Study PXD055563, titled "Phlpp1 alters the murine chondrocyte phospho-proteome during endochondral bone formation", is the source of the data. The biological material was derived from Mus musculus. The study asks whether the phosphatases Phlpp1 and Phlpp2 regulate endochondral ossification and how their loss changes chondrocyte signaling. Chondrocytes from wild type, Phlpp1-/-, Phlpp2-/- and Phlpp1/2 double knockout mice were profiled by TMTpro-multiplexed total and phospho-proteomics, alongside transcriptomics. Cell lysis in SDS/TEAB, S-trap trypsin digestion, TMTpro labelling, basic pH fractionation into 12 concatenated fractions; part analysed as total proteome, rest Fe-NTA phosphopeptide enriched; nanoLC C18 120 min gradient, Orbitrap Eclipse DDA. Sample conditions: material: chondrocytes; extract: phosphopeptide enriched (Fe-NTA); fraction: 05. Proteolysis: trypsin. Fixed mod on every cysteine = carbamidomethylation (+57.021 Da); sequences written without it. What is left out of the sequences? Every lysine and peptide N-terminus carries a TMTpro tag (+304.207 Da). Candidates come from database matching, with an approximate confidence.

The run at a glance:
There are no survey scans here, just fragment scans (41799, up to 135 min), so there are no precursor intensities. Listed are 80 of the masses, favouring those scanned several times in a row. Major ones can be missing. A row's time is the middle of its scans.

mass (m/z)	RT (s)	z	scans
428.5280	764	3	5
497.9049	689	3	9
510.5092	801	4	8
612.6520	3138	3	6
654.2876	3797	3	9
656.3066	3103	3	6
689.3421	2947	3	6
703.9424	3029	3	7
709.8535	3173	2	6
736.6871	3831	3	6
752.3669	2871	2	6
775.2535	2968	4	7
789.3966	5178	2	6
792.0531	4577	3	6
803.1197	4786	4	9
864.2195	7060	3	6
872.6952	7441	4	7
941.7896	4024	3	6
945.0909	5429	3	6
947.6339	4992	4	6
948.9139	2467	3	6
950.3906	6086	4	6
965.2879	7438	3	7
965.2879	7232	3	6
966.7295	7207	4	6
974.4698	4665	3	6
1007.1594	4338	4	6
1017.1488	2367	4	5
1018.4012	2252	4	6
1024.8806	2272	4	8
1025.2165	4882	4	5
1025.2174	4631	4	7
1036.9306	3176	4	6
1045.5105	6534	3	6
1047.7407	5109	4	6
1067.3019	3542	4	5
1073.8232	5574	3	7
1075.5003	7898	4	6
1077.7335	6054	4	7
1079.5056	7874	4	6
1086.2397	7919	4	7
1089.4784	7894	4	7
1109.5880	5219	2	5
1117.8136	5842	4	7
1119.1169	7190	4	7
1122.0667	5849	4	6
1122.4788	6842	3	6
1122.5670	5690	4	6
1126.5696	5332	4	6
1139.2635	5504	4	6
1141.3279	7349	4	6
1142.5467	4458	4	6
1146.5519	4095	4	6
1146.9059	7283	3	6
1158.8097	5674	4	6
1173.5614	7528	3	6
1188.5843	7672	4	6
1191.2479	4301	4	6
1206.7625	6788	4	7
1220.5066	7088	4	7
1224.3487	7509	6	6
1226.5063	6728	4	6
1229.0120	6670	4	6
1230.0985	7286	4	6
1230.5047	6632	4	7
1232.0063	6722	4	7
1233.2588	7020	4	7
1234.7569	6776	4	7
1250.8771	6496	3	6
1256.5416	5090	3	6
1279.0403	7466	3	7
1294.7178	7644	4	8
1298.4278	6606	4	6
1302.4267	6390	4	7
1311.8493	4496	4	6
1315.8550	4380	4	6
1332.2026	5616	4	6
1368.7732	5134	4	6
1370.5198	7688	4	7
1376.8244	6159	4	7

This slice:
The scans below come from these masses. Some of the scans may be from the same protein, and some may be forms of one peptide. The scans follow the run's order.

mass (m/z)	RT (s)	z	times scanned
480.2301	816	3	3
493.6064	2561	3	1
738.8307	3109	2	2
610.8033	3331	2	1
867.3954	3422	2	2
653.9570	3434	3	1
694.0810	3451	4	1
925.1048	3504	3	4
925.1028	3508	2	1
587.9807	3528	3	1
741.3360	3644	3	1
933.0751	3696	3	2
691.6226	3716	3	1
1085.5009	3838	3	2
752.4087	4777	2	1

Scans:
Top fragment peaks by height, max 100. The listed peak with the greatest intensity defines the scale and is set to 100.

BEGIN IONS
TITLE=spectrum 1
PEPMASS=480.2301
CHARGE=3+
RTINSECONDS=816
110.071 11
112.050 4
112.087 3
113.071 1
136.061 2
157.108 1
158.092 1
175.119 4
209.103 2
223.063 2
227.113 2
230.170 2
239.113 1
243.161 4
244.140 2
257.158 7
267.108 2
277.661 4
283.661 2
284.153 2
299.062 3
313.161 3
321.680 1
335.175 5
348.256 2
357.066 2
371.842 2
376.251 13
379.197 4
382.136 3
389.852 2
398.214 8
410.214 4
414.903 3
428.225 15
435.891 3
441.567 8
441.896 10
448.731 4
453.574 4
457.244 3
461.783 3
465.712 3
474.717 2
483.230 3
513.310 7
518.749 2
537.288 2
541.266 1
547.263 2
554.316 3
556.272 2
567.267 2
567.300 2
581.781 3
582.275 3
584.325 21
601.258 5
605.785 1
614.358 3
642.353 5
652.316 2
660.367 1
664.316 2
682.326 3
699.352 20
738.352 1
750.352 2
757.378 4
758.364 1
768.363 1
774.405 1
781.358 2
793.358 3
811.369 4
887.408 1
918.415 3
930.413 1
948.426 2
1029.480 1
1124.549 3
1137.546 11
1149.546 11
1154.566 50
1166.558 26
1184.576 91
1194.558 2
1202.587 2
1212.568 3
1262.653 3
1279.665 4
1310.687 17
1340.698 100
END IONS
Hits:
- AHEDRPSS[+79.9663]R | moderate
- AHEDRPS[+79.9663]SR | very low
The doubt is over which residue is modified.
Interpreted peaks (best match):
- 584.325: y5-H3PO4+
- 699.352: y6-H3PO4+
- 428.225: y4-H3PO4+
- 376.251: b1+
- 110.071: imm H
- 513.310: b2+
- 257.158: b2++
- 642.353: b3+
- 379.197: b4++
- 175.119: y1+
- 757.378: b4+
- 448.731: b5-NH3++
- 457.244: b5++
- 112.087: imm R-NH3
- 483.230: y8-H3PO4++
- 614.358: a3+
- 382.136: internal HED
- 348.256: a1+
- 244.140: y2-H3PO4+
- 321.680: b3++
- 157.108: y1-H2O+
- 158.092: y1-NH3+

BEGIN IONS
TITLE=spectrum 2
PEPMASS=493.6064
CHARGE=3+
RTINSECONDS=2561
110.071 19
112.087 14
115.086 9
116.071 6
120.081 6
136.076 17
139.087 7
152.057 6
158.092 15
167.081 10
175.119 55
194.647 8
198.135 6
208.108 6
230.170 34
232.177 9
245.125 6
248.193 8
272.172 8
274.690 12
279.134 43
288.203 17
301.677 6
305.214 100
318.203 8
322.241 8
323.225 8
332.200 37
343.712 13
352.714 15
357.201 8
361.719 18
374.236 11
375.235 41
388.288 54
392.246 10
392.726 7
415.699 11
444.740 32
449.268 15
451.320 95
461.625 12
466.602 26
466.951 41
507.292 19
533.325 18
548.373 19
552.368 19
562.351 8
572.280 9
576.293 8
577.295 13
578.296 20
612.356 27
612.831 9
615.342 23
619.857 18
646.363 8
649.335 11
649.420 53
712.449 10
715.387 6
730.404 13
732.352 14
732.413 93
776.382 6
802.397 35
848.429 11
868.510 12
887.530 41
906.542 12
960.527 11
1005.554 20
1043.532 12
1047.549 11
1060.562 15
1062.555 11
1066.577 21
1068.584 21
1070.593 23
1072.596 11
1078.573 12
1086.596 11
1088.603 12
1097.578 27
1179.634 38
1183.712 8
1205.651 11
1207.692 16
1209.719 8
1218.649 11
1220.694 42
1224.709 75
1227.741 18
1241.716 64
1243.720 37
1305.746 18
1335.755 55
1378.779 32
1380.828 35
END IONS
Hits:
- MARS[+79.9663]PTK | very high
Interpreted peaks:
- 305.214: whole tag
- 451.320: y1+
- 732.413: b4-H3PO4+
- 649.420: y3+
- 332.200: b3++
- 552.368: y2+
- 507.292: b2+
- 112.087: imm R-NH3
- 415.699: b4++
- 646.363: b3-NH3+

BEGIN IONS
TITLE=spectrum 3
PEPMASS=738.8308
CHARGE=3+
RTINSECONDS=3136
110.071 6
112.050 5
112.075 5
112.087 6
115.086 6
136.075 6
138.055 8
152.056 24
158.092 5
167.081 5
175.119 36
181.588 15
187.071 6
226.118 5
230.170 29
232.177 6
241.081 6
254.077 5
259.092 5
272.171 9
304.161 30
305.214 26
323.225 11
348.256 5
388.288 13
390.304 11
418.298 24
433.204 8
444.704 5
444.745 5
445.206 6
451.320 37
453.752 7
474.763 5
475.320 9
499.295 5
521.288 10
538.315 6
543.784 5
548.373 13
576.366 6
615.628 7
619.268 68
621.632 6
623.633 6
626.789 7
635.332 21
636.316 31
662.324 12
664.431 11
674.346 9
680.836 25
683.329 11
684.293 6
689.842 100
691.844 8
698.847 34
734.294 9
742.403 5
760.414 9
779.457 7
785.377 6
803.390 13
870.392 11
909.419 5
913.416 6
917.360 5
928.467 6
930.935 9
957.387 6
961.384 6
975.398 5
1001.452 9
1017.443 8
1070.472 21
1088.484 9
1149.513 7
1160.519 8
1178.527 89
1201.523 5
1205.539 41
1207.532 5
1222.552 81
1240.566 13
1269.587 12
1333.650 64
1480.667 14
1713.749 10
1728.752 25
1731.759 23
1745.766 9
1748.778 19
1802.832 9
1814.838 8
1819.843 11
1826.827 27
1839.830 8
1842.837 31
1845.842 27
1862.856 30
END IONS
Hits: not identified

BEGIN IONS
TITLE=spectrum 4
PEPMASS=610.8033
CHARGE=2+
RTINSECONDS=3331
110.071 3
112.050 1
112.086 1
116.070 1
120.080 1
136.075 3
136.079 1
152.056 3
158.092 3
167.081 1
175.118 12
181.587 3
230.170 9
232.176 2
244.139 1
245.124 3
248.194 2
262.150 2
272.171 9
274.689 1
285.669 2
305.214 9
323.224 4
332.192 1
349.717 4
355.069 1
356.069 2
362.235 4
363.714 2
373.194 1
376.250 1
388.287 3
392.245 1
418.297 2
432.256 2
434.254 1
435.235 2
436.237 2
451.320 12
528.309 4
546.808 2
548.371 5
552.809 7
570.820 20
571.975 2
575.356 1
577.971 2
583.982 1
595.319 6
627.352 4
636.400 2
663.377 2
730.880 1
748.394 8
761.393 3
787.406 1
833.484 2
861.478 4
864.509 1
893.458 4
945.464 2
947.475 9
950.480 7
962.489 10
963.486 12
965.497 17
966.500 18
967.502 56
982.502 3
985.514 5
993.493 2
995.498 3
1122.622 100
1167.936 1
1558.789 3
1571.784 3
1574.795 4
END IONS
Hits:
- GPS[+79.9663]YGLSR | high
Interpreted peaks:
- 175.118: y1+
- 305.214: whole tag
- 748.394: b5-H3PO4+
- 595.319: y5+
- 362.235: b1+
- 861.478: b6-H3PO4+
- 528.309: b3-H3PO4+
- 761.393: y7-H3PO4+
- 136.075: imm Y
- 245.124: y2-NH3+
- 158.092: y1-NH3+
- 432.256: y4+
- 262.150: y2+
- 112.086: imm R-NH3
- 244.139: y2-H2O+

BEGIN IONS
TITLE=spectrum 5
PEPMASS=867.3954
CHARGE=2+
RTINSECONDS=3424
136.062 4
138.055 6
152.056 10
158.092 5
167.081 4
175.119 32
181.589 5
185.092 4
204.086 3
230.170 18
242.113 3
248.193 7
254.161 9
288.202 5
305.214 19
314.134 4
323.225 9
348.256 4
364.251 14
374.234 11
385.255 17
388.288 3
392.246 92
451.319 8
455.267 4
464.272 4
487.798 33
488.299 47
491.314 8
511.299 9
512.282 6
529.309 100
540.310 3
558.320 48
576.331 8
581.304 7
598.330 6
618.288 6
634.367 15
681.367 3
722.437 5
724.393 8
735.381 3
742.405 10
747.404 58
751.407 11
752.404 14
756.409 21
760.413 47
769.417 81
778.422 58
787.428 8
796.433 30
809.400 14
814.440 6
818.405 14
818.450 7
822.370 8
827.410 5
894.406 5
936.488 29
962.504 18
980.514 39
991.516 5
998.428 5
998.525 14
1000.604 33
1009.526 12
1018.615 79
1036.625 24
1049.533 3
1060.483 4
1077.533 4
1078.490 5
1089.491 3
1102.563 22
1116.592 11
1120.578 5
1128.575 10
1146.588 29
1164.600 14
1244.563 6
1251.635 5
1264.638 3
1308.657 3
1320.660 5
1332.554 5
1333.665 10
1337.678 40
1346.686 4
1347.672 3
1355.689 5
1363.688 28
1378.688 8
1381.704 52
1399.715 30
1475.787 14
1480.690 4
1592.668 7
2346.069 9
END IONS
Hits:
- SPS[+79.9663]PSPTS[+79.9663]PGSLR | high
Interpreted peaks:
- 529.309: y5+
- 392.246: b1+
- 558.320: b3-H3PO4+
- 980.514: y10-H3PO4+
- 175.119: y1+
- 796.433: y8-H3PO4+
- 305.214: whole tag
- 364.251: a1+
- 818.405: precursor-H3PO4++
- 742.405: b5-H3PO4+
- 511.299: y5-H2O+
- 822.370: b5-H2O+
- 598.330: y6-H3PO4+
- 512.282: y5-NH3+
- 1244.563: y12-H3PO4+
- 1078.490: y10+
- 288.202: y2+
- 158.092: y1-NH3+
- 894.406: y8+
- 1060.483: y10-H2O+
- 242.113: internal PGS

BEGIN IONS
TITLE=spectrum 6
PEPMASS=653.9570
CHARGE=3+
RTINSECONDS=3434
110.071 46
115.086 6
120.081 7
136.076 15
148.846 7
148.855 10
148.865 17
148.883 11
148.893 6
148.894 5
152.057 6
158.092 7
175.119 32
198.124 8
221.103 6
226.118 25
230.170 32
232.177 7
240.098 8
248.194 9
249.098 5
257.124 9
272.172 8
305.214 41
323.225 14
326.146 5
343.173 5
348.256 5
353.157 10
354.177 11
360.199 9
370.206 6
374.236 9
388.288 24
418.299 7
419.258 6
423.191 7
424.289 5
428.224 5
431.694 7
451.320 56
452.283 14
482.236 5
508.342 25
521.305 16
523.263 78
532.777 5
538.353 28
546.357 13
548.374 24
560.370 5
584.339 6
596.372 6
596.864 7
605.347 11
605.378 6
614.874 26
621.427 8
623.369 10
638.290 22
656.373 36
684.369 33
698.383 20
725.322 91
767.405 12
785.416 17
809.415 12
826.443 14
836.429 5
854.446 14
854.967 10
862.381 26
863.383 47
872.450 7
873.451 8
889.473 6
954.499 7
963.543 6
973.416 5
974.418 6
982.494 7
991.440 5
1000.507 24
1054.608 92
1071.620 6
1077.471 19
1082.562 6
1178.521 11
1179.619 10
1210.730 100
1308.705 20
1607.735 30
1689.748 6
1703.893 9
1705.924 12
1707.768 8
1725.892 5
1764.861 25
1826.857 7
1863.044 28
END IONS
Hits:
- FS[+79.9663]YTSQHSDYGQR | very high
Interpreted peaks:
- 725.322: y6+
- 523.263: y4+
- 110.071: imm H
- 305.214: whole tag
- 684.369: b3-H3PO4+
- 175.119: y1+
- 862.381: y7+
- 1000.507: b6-H3PO4+
- 638.290: y5+
- 1077.471: y9+
- 785.416: b4-H3PO4+
- 521.305: b2-H3PO4+
- 136.076: imm Y
- 452.283: b1+
- 1178.521: y10+
- 353.157: internal SQH
- 360.199: y3+
- 873.451: b5-H3PO4+ isotope
- 431.694: y7++
- 872.450: b5-H3PO4+
- 158.092: y1-NH3+
- 120.081: imm F
- 974.418: y8-NH3+ isotope
- 973.416: y8-NH3+
- 343.173: y3-NH3+
- 424.289: a1+

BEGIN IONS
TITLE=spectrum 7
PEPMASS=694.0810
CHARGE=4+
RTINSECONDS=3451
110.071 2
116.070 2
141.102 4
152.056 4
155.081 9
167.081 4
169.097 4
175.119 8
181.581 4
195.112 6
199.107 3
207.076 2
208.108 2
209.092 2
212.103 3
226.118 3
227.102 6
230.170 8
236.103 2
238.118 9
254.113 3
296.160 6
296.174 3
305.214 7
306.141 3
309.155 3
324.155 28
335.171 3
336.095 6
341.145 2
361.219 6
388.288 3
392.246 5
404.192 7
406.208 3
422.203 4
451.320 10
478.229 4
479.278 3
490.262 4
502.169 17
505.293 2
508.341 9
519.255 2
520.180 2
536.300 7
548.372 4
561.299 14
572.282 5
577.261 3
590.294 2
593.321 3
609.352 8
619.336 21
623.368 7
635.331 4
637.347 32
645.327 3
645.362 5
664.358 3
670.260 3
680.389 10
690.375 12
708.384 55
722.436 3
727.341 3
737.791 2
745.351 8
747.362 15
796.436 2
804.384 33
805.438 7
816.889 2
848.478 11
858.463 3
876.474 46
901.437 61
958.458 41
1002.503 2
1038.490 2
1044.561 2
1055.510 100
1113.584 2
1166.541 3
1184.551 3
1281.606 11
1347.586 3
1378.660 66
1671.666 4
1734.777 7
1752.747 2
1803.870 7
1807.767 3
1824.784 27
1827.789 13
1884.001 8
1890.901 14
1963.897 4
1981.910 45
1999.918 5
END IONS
Hits:
- SSGTAPAPAS[+79.9663]PSPPEPGPGGEAESVR | moderate
- SSGTAPAPASPS[+79.9663]PPEPGPGGEAESVR | very low
The doubt is over which residue is modified.
Interpreted peaks (best match):
- 1055.510: y11+
- 1378.660: y14+
- 901.437: y9+
- 708.384: b5+
- 876.474: b7+
- 958.458: y10+
- 804.384: y8+
- 637.347: b4+
- 324.155: internal PPE
- 619.336: b4-H2O+
- 747.362: y7+
- 561.299: y5+
- 690.375: b5-H2O+
- 848.478: a7+
- 1281.606: y13+
- 680.389: a5+
- 155.081: internal PG
- 175.119: y1+
- 609.352: a4+
- 805.438: b6+
- 305.214: whole tag
- 536.300: b3+
- 336.095: internal PAS[+79.9663]
- 361.219: y3+
- 195.112: internal PP
- 227.102: internal PE
- 392.246: b1+
- 141.102: internal AP-CO
- 169.097: internal AP
- 490.262: y4+
- 478.229: internal PPEPG
- 1184.551: y12+
- 1166.541: y12-H2O+
- 479.278: b2+
- 199.107: internal PE-CO
- 212.103: internal GPG
- 309.155: internal PGPG
- 858.463: b7-H2O+
- 520.180: internal PAS[+79.9663]PS
- 341.145: internal PGGE
- 1038.490: y11-NH3+
- 1044.561: b9+
- 1113.584: b10-H3PO4+
- 209.092: internal PE-H2O
- 519.255: y11-H2O++

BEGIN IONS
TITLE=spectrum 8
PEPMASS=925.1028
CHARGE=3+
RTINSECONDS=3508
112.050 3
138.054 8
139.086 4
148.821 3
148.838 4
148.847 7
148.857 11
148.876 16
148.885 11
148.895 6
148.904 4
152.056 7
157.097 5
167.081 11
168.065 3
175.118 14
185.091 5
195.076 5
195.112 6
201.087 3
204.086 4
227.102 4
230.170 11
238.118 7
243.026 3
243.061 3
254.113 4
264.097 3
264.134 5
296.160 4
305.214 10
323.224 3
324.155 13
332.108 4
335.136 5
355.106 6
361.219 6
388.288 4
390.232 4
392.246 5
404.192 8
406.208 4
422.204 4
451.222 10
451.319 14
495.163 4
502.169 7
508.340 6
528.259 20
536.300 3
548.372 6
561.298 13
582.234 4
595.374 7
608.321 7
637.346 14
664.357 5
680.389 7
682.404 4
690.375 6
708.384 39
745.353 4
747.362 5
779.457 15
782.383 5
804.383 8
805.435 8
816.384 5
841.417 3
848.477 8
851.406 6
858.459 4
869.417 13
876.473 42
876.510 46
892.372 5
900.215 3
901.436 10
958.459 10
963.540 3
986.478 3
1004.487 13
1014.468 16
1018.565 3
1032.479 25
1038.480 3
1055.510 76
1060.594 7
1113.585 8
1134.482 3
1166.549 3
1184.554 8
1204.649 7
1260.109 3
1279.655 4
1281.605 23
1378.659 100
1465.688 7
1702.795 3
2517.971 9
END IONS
Hits:
- SSGTAPAPAS[+79.9663]PSPPEPGPGGEAESVR | high
- SSGTAPAPASPS[+79.9663]PPEPGPGGEAESVR | very low
The doubt is over which residue is modified.
Interpreted peaks (best match):
- 1378.659: y14+
- 1055.510: y11+
- 876.473: b7+
- 708.384: b5+
- 1281.605: y13+
- 528.259: y11++
- 175.118: y1+
- 637.346: b4+
- 324.155: internal PPE
- 561.298: y5+
- 167.081: internal PS-H2O
- 901.436: y9+
- 305.214: whole tag
- 451.222: y9++
- 958.459: y10+
- 1113.585: b10-H3PO4+
- 1184.554: y12+
- 805.435: b6+
- 804.383: y8+
- 848.477: a7+
- 1465.688: y15+
- 680.389: a5+
- 195.112: internal PP
- 690.375: b5-H2O+
- 361.219: y3+
- 392.246: b1+
- 816.384: y17-H3PO4++
- 892.372: y18-NH3++
- 185.091: internal PS
- 747.362: y7+
- 157.097: internal PS-CO
- 858.459: b7-H2O+
- 227.102: internal PE
- 536.300: b3+
- 1166.549: y12-H2O+
- 201.087: internal EA
- 1038.480: y11-NH3+
- 1702.795: y18-H3PO4+

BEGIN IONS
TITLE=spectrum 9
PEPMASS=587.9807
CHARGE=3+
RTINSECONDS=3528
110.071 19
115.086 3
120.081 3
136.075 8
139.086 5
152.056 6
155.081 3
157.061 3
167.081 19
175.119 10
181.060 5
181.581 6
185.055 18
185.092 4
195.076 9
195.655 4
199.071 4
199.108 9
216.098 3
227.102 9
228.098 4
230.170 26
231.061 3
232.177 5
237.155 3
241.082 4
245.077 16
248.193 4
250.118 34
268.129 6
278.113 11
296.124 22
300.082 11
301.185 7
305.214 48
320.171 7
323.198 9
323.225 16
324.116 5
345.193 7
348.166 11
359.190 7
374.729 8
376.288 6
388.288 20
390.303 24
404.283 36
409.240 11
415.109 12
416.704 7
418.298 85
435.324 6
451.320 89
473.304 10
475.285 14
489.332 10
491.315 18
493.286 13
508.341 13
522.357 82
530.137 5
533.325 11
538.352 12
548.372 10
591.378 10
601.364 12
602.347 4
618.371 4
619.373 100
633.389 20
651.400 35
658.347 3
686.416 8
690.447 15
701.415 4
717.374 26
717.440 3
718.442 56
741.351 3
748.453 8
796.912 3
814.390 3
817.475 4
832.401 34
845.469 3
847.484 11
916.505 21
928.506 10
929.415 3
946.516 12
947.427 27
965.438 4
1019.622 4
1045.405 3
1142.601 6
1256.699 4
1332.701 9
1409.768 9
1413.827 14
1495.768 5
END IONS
Hits:
- VSQVES[+79.9663]PEAK | very high
Interpreted peaks:
- 619.373: b3+
- 451.320: y1+
- 522.357: y2+
- 718.442: b4+
- 305.214: whole tag
- 404.283: b1+
- 651.400: y3+
- 916.505: b6-H3PO4+
- 633.389: y3-H2O+
- 491.315: b2+
- 690.447: a4+
- 601.364: b3-H2O+
- 946.516: y6-H3PO4+
- 847.484: b5+
- 409.240: y5-H3PO4++
- 591.378: a3+
- 473.304: b2-H2O+
- 748.453: y4+
- 374.729: y4++
- 376.288: a1+
- 1142.601: b8-H3PO4+
- 602.347: b3-NH3+
- 701.415: b4-NH3+
- 817.475: y5-H3PO4+

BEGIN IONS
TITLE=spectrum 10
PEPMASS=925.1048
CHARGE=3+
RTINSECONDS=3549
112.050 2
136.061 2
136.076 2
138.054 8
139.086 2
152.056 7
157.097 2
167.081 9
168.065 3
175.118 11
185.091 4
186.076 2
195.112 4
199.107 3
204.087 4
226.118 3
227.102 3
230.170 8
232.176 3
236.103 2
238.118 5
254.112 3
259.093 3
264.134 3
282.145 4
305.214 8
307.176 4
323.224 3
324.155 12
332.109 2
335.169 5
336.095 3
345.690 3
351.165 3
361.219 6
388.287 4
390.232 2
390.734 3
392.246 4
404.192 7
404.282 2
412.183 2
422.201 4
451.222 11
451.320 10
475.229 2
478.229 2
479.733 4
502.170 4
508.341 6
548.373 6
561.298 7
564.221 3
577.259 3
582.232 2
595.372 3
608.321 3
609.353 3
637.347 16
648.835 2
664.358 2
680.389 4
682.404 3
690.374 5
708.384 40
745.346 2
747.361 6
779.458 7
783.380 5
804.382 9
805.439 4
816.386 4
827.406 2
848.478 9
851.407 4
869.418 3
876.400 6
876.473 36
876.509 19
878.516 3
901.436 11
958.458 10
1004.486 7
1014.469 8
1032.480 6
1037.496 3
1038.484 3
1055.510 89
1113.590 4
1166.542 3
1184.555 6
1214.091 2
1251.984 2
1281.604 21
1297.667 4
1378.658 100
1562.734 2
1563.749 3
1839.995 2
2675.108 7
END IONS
The same precursor as scan 8. The peaks in common include that scan's y8+, y9+, y9++, y10+, y11+, y12+, y13+ and y14+.
Hits:
- SSGTAPAPAS[+79.9663]PSPPEPGPGGEAESVR | high
- SSGTAPAPASPS[+79.9663]PPEPGPGGEAESVR | very low
The doubt is over which residue is modified.
Interpreted peaks (best match):
- 1378.658: y14+
- 1055.510: y11+
- 708.384: b5+
- 876.473: b7+
- 1281.604: y13+
- 637.347: b4+
- 324.155: internal PPE
- 451.222: y9++
- 175.118: y1+
- 901.436: y9+
- 958.458: y10+
- 167.081: internal PS-H2O
- 848.478: a7+
- 804.382: y8+
- 305.214: whole tag
- 561.298: y5+
- 1184.555: y12+
- 361.219: y3+
- 747.361: y7+
- 690.374: b5-H2O+
- 392.246: b1+
- 680.389: a5+
- 195.112: internal PP
- 816.386: y17-H3PO4++
- 282.145: internal PSP
- 479.733: y10++
- 1113.590: b10-H3PO4+
- 1297.667: b12-H3PO4+
- 805.439: b6+
- 185.091: internal PS
- 199.107: internal PE-CO
- 264.134: internal PSP-H2O
- 227.102: internal PE
- 1563.749: y16+ isotope
- 1038.484: y11-NH3+
- 609.353: a4+
- 336.095: internal PAS[+79.9663]
- 1166.542: y12-H2O+
- 1037.496: y11-H2O+
- 1562.734: y16+
- 412.183: internal PGGEA
- 157.097: internal PS-CO
- 478.229: internal PPEPG

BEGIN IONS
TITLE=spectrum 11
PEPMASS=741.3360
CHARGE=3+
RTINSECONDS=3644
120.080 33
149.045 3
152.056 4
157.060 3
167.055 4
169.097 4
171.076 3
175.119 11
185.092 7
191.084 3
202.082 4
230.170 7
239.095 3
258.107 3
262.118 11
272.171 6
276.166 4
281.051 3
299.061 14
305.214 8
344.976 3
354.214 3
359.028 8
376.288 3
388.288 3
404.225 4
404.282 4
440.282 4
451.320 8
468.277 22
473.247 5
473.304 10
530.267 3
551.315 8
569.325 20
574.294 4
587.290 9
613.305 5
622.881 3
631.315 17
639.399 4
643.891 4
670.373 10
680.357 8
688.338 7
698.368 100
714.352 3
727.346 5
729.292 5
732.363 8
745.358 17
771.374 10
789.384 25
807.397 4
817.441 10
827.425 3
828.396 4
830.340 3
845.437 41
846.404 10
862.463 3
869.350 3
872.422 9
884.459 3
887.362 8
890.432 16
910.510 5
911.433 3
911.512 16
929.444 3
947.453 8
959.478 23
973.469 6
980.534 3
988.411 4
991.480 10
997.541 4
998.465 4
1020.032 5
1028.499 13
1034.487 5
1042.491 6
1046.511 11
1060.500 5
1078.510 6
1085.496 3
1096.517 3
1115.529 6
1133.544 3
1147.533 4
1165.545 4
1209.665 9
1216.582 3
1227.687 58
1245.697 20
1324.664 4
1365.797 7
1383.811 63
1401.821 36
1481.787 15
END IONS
Hits:
- YTEFNSSTTGTGTS[+79.9663]QTR | high
Interpreted peaks:
- 698.368: b3+
- 845.437: b4+
- 120.080: imm F
- 789.384: y8-H3PO4+
- 959.478: b5+
- 468.277: b1+
- 569.325: b2+
- 631.315: y6-H3PO4+
- 890.432: y9-H3PO4+
- 1028.499: b6-H2O+
- 1046.511: b6+
- 262.118: internal FN
- 175.119: y1+
- 991.480: y10-H3PO4+
- 817.441: a4+
- 670.373: a3+
- 680.357: b3-H2O+
- 732.363: y7-H3PO4+
- 551.315: b2-H2O+
- 305.214: whole tag
- 887.362: y8+
- 1078.510: y11-H3PO4+
- 1115.529: b7-H2O+
- 729.292: y6+
- 473.247: y4-H3PO4+
- 276.166: y2+
- 574.294: y5-H3PO4+
- 404.225: y3+
- 440.282: a1+
- 1165.545: y12-H3PO4+
- 988.411: y9+
- 202.082: internal NS
- 1133.544: b7+
- 869.350: y8-H2O+
- 830.340: y7+
- 827.425: b4-H2O+
- 1216.582: b8-H2O+

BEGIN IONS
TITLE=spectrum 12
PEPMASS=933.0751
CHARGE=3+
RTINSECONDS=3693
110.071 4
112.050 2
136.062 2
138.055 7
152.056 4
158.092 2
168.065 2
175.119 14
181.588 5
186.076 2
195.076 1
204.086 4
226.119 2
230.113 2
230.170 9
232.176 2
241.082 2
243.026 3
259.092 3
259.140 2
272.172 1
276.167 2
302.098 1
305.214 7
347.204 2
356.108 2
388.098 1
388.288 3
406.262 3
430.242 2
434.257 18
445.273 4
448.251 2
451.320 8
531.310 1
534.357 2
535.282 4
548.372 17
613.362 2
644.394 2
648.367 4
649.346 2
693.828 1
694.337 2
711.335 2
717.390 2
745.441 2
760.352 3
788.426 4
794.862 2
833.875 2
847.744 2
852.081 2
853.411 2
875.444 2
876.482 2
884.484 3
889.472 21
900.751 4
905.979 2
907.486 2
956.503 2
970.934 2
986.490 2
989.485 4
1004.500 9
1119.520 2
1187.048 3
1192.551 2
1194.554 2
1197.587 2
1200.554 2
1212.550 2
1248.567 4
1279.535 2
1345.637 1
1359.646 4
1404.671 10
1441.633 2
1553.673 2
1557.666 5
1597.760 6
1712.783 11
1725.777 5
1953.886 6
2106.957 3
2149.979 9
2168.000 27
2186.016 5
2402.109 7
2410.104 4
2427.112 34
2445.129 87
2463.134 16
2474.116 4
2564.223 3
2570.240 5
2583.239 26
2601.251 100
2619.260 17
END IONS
Hits:
- EPLTMHS[+79.9663]DREDDTAS[+79.9663]ISTATR | very high
Interpreted peaks:
- 889.472: y9-H3PO4+
- 434.257: b1+
- 175.119: y1+
- 1712.783: b12-H3PO4+
- 1404.671: y13-H3PO4+
- 1004.500: y10-H3PO4+
- 305.214: whole tag
- 1597.760: b11-H3PO4+
- 535.282: y5+
- 110.071: imm H
- 648.367: y6+
- 788.426: y8-H3PO4+
- 1248.567: y12-H3PO4+
- 406.262: a1+
- 760.352: y14-H3PO4++
- 158.092: y1-NH3+
- 745.441: b4+
- 876.482: b5+
- 1119.520: y11-H3PO4+
- 347.204: y3+
- 1197.587: b8-H3PO4+
- 448.251: y4+
- 276.167: y2+
- 717.390: y7-H3PO4+
- 644.394: b3+
- 259.140: y2-NH3+
- 430.242: y4-H2O+
- 531.310: b2+

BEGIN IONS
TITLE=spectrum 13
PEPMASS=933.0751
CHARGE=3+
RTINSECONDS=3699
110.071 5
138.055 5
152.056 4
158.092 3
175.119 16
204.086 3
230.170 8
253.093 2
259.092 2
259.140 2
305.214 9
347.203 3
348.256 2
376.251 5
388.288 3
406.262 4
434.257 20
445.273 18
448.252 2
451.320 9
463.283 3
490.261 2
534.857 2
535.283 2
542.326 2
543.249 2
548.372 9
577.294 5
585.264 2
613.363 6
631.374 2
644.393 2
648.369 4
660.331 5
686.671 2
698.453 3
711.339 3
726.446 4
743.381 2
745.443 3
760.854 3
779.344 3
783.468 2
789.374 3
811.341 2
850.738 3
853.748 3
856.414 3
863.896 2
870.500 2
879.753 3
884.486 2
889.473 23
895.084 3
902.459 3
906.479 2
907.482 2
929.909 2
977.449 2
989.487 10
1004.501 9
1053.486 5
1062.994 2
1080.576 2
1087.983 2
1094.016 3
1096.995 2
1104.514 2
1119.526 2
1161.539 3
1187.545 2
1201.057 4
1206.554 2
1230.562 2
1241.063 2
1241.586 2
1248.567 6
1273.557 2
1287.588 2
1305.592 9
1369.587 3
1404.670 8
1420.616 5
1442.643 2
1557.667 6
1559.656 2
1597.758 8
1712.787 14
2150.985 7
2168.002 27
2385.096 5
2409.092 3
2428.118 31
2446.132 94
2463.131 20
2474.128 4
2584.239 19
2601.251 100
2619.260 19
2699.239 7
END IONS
The same precursor as scan 12 and at about the same time. The peaks in common include scan 12's b1+, b3+, b4+, y1+, y3+, y4+, y5+ and y6+.
Hits:
- EPLTMHS[+79.9663]DREDDTAS[+79.9663]ISTATR | low
- EPLTMHS[+79.9663]DREDDT[+79.9663]ASISTATR | very low
The doubt is over which residue is modified.
Interpreted peaks (best match):
- 889.473: y9-H3PO4+
- 434.257: b1+
- 175.119: y1+
- 1712.787: b12-H3PO4+
- 1004.501: y10-H3PO4+
- 305.214: whole tag
- 1404.670: y13-H3PO4+
- 1597.758: b11-H3PO4+
- 1248.567: y12-H3PO4+
- 110.071: imm H
- 406.262: a1+
- 648.369: y6+
- 347.203: y3+
- 745.443: b4+
- 158.092: y1-NH3+
- 259.140: y2-NH3+
- 644.393: b3+
- 448.252: y4+
- 1119.526: y11-H3PO4+
- 535.283: y5+

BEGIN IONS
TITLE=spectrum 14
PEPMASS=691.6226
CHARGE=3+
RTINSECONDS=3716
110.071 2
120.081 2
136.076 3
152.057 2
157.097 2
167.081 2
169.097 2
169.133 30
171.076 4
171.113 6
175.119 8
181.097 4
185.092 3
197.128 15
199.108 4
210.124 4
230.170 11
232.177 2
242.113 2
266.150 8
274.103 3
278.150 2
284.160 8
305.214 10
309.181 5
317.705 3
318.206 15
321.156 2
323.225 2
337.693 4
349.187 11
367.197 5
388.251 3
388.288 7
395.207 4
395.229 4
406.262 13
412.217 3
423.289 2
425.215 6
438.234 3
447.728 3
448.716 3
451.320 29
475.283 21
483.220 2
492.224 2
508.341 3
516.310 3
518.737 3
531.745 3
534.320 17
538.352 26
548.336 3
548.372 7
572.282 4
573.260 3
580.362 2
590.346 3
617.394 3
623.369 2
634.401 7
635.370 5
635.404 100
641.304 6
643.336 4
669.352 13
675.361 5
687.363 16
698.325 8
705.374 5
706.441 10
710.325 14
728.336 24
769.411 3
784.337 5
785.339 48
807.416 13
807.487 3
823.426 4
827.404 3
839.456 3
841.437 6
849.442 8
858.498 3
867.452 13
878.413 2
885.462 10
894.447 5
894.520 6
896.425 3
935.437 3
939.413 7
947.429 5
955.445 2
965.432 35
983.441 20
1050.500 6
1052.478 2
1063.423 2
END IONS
Hits:
- TQTGDSSS[+79.9663]VSS[+79.9663]FSYR | very low
- TQTGDSSS[+79.9663]VS[+79.9663]SFSYR | very low
- TQTGDSS[+79.9663]SVSS[+79.9663]FSYR | very low
- TQTGDSS[+79.9663]SVS[+79.9663]SFSYR | very low
The doubt is over which residue is modified.
Interpreted peaks (best match):
- 728.336: y6-H3PO4+
- 534.320: b2+
- 807.416: b5+
- 406.262: b1+
- 305.214: whole tag
- 175.119: y1+
- 1050.500: b8-H3PO4+
- 641.304: y5-H3PO4+
- 425.215: y3+
- 675.361: b4-NH3+
- 635.370: b3+
- 894.447: b6+
- 572.282: y4+
- 827.404: y7-H3PO4+
- 136.076: imm Y
- 516.310: b2-H2O+
- 321.156: y2-NH3+
- 120.081: imm F

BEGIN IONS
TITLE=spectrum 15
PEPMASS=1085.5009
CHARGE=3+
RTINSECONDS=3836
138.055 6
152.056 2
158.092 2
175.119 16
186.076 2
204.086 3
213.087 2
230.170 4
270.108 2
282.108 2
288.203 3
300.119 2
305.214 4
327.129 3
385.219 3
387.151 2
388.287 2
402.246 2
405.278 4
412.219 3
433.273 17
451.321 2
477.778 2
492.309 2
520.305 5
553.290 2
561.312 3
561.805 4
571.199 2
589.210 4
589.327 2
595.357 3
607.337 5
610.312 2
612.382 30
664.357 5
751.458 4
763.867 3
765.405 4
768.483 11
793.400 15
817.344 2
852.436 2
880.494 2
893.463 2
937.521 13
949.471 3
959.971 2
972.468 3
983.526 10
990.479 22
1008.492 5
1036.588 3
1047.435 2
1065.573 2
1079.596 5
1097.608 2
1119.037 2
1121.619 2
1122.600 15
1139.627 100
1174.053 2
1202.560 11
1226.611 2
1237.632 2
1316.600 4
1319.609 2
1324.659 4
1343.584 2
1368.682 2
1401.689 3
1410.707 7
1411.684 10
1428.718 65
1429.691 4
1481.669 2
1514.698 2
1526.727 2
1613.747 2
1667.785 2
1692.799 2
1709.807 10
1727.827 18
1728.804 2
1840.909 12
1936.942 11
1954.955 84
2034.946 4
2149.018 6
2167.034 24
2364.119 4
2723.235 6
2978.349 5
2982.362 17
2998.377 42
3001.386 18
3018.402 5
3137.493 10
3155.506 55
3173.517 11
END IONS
Hits:
- QSSGEQS[+79.9663]PDGGLPSDSSDGQGERPLNLR | very high
Interpreted peaks:
- 1139.627: y10+
- 1954.955: y19+
- 1428.718: y13+
- 612.382: y5+
- 2167.034: y21+
- 990.479: b7-H3PO4+
- 1727.827: y16+
- 433.273: b1+
- 175.119: y1+
- 1122.600: y10-NH3+
- 793.400: b5+
- 937.521: y8-NH3+
- 1840.909: y17+
- 1936.942: y19-H2O+
- 1202.560: b9-H3PO4+
- 768.483: y6+
- 1411.684: y13-NH3+
- 1709.807: y16-H2O+
- 1410.707: y13-H2O+
- 2149.018: y21-H2O+
- 520.305: b2+
- 607.337: b3+
- 664.357: b4+
- 305.214: whole tag
- 405.278: a1+
- 751.458: y6-NH3+
- 561.805: y10-NH3++
- 1429.691: b12-H3PO4+
- 2364.119: y23-H3PO4+
- 765.405: a5+
- 1324.659: y12-NH3+
- 589.210: internal PSDSSD
- 1316.600: b11-H3PO4+
- 288.203: y2+
- 595.357: y5-NH3+
- 949.471: y18++
- 763.867: y14-NH3++
- 561.312: y10-H2O++
- 385.219: y3-NH3+
- 327.129: internal PDGG
- 300.119: internal PSD
- 1121.619: y10-H2O+
- 270.108: internal PDG
- 213.087: internal PD
- 880.494: y7-NH3+
- 158.092: y1-NH3+
- 1728.804: b15-H3PO4+
- 589.327: b3-H2O+
- 1065.573: y9-NH3+
- 1526.727: b13-H3PO4+
- 387.151: internal PSDS
- 402.246: y3+
- 477.778: y8++
- 492.309: a2+
- 1237.632: y11-NH3+
- 282.108: internal PSD-H2O

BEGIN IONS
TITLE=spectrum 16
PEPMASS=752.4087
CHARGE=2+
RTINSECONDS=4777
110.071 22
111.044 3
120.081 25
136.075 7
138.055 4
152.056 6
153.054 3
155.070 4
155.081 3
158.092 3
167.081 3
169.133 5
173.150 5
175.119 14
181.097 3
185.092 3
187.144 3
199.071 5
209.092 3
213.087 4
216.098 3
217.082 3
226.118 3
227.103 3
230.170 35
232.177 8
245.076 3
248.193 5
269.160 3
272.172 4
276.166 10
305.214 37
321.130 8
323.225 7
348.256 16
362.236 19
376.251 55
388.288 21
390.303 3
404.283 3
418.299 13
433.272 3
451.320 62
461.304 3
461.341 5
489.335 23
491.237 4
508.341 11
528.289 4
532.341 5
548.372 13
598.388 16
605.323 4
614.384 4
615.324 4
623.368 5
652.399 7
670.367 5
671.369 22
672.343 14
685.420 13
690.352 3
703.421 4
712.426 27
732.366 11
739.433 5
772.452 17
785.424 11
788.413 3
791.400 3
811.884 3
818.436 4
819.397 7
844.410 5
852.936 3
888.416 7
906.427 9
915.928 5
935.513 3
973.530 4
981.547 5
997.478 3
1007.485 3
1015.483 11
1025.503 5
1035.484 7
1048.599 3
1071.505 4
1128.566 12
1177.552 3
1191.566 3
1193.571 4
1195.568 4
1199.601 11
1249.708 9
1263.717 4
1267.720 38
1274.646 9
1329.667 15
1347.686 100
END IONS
Hits:
- AIY[+79.9663]SSFK | very high
Interpreted peaks:
- 451.320: y1+
- 376.251: b1+
- 305.214: whole tag
- 120.081: imm F
- 489.335: b2+
- 772.452: y4+
- 598.388: y2+
- 348.256: a1+
- 685.420: y3+
- 1128.566: y6+
- 1015.483: y5+
- 732.366: b3+
- 906.427: b5+
- 136.075: imm Y
- 1035.484: b6-H2O+
- 888.416: b5-H2O+
- 819.397: b4+
- 461.341: a2+
- 703.421: precursor-H3PO4++
- 997.478: y5-H2O+
- 791.400: a4+

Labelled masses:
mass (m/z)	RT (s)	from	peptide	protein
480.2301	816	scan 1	AHEDRPSS[+79.9663]R (site uncertain)	Kirrel1
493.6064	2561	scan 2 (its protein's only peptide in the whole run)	MARS[+79.9663]PTK	Tob2 (rests on one peptide)
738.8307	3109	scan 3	not assigned	-
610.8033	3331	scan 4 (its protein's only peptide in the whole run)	GPS[+79.9663]YGLSR	Tagln2 (or a close relative) (rests on one peptide)
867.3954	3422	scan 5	SPS[+79.9663]PSPTS[+79.9663]PGSLR	Dclk1
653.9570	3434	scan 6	FS[+79.9663]YTSQHSDYGQR	Kirrel1
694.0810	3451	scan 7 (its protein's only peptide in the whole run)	SSGTAPAPAS[+79.9663]PSPPEPGPGGEAESVR (site uncertain)	Spast (rests on one peptide)
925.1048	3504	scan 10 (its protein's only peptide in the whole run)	SSGTAPAPAS[+79.9663]PSPPEPGPGGEAESVR (site uncertain)	Spast (rests on one peptide)
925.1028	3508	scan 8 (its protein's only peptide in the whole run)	SSGTAPAPAS[+79.9663]PSPPEPGPGGEAESVR (site uncertain)	Spast (rests on one peptide)
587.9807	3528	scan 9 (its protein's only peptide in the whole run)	VSQVES[+79.9663]PEAK	Hoxd10 (rests on one peptide)
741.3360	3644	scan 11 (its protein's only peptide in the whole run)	YTEFNSSTTGTGTS[+79.9663]QTR	Adgre5 (rests on one peptide)
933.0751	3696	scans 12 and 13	EPLTMHS[+79.9663]DREDDTAS[+79.9663]ISTATR	Kirrel1
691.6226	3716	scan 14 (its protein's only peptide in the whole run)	TQTGDSSS[+79.9663]VSS[+79.9663]FSYR (site uncertain)	Gripap1 (rests on one peptide)
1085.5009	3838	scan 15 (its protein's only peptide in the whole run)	QSSGEQS[+79.9663]PDGGLPSDSSDGQGERPLNLR	Nab1 (rests on one peptide)
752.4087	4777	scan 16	AIY[+79.9663]SSFK	Kirrel1

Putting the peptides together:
- Scans 1, 6, 12, 13 and 16: 4 peptides of Kin of IRRE-like protein 1 (Kirrel1, Q80W68). These scans cover residues 578-598, 602-608, 642-650 and 768-780 of its 789 residues.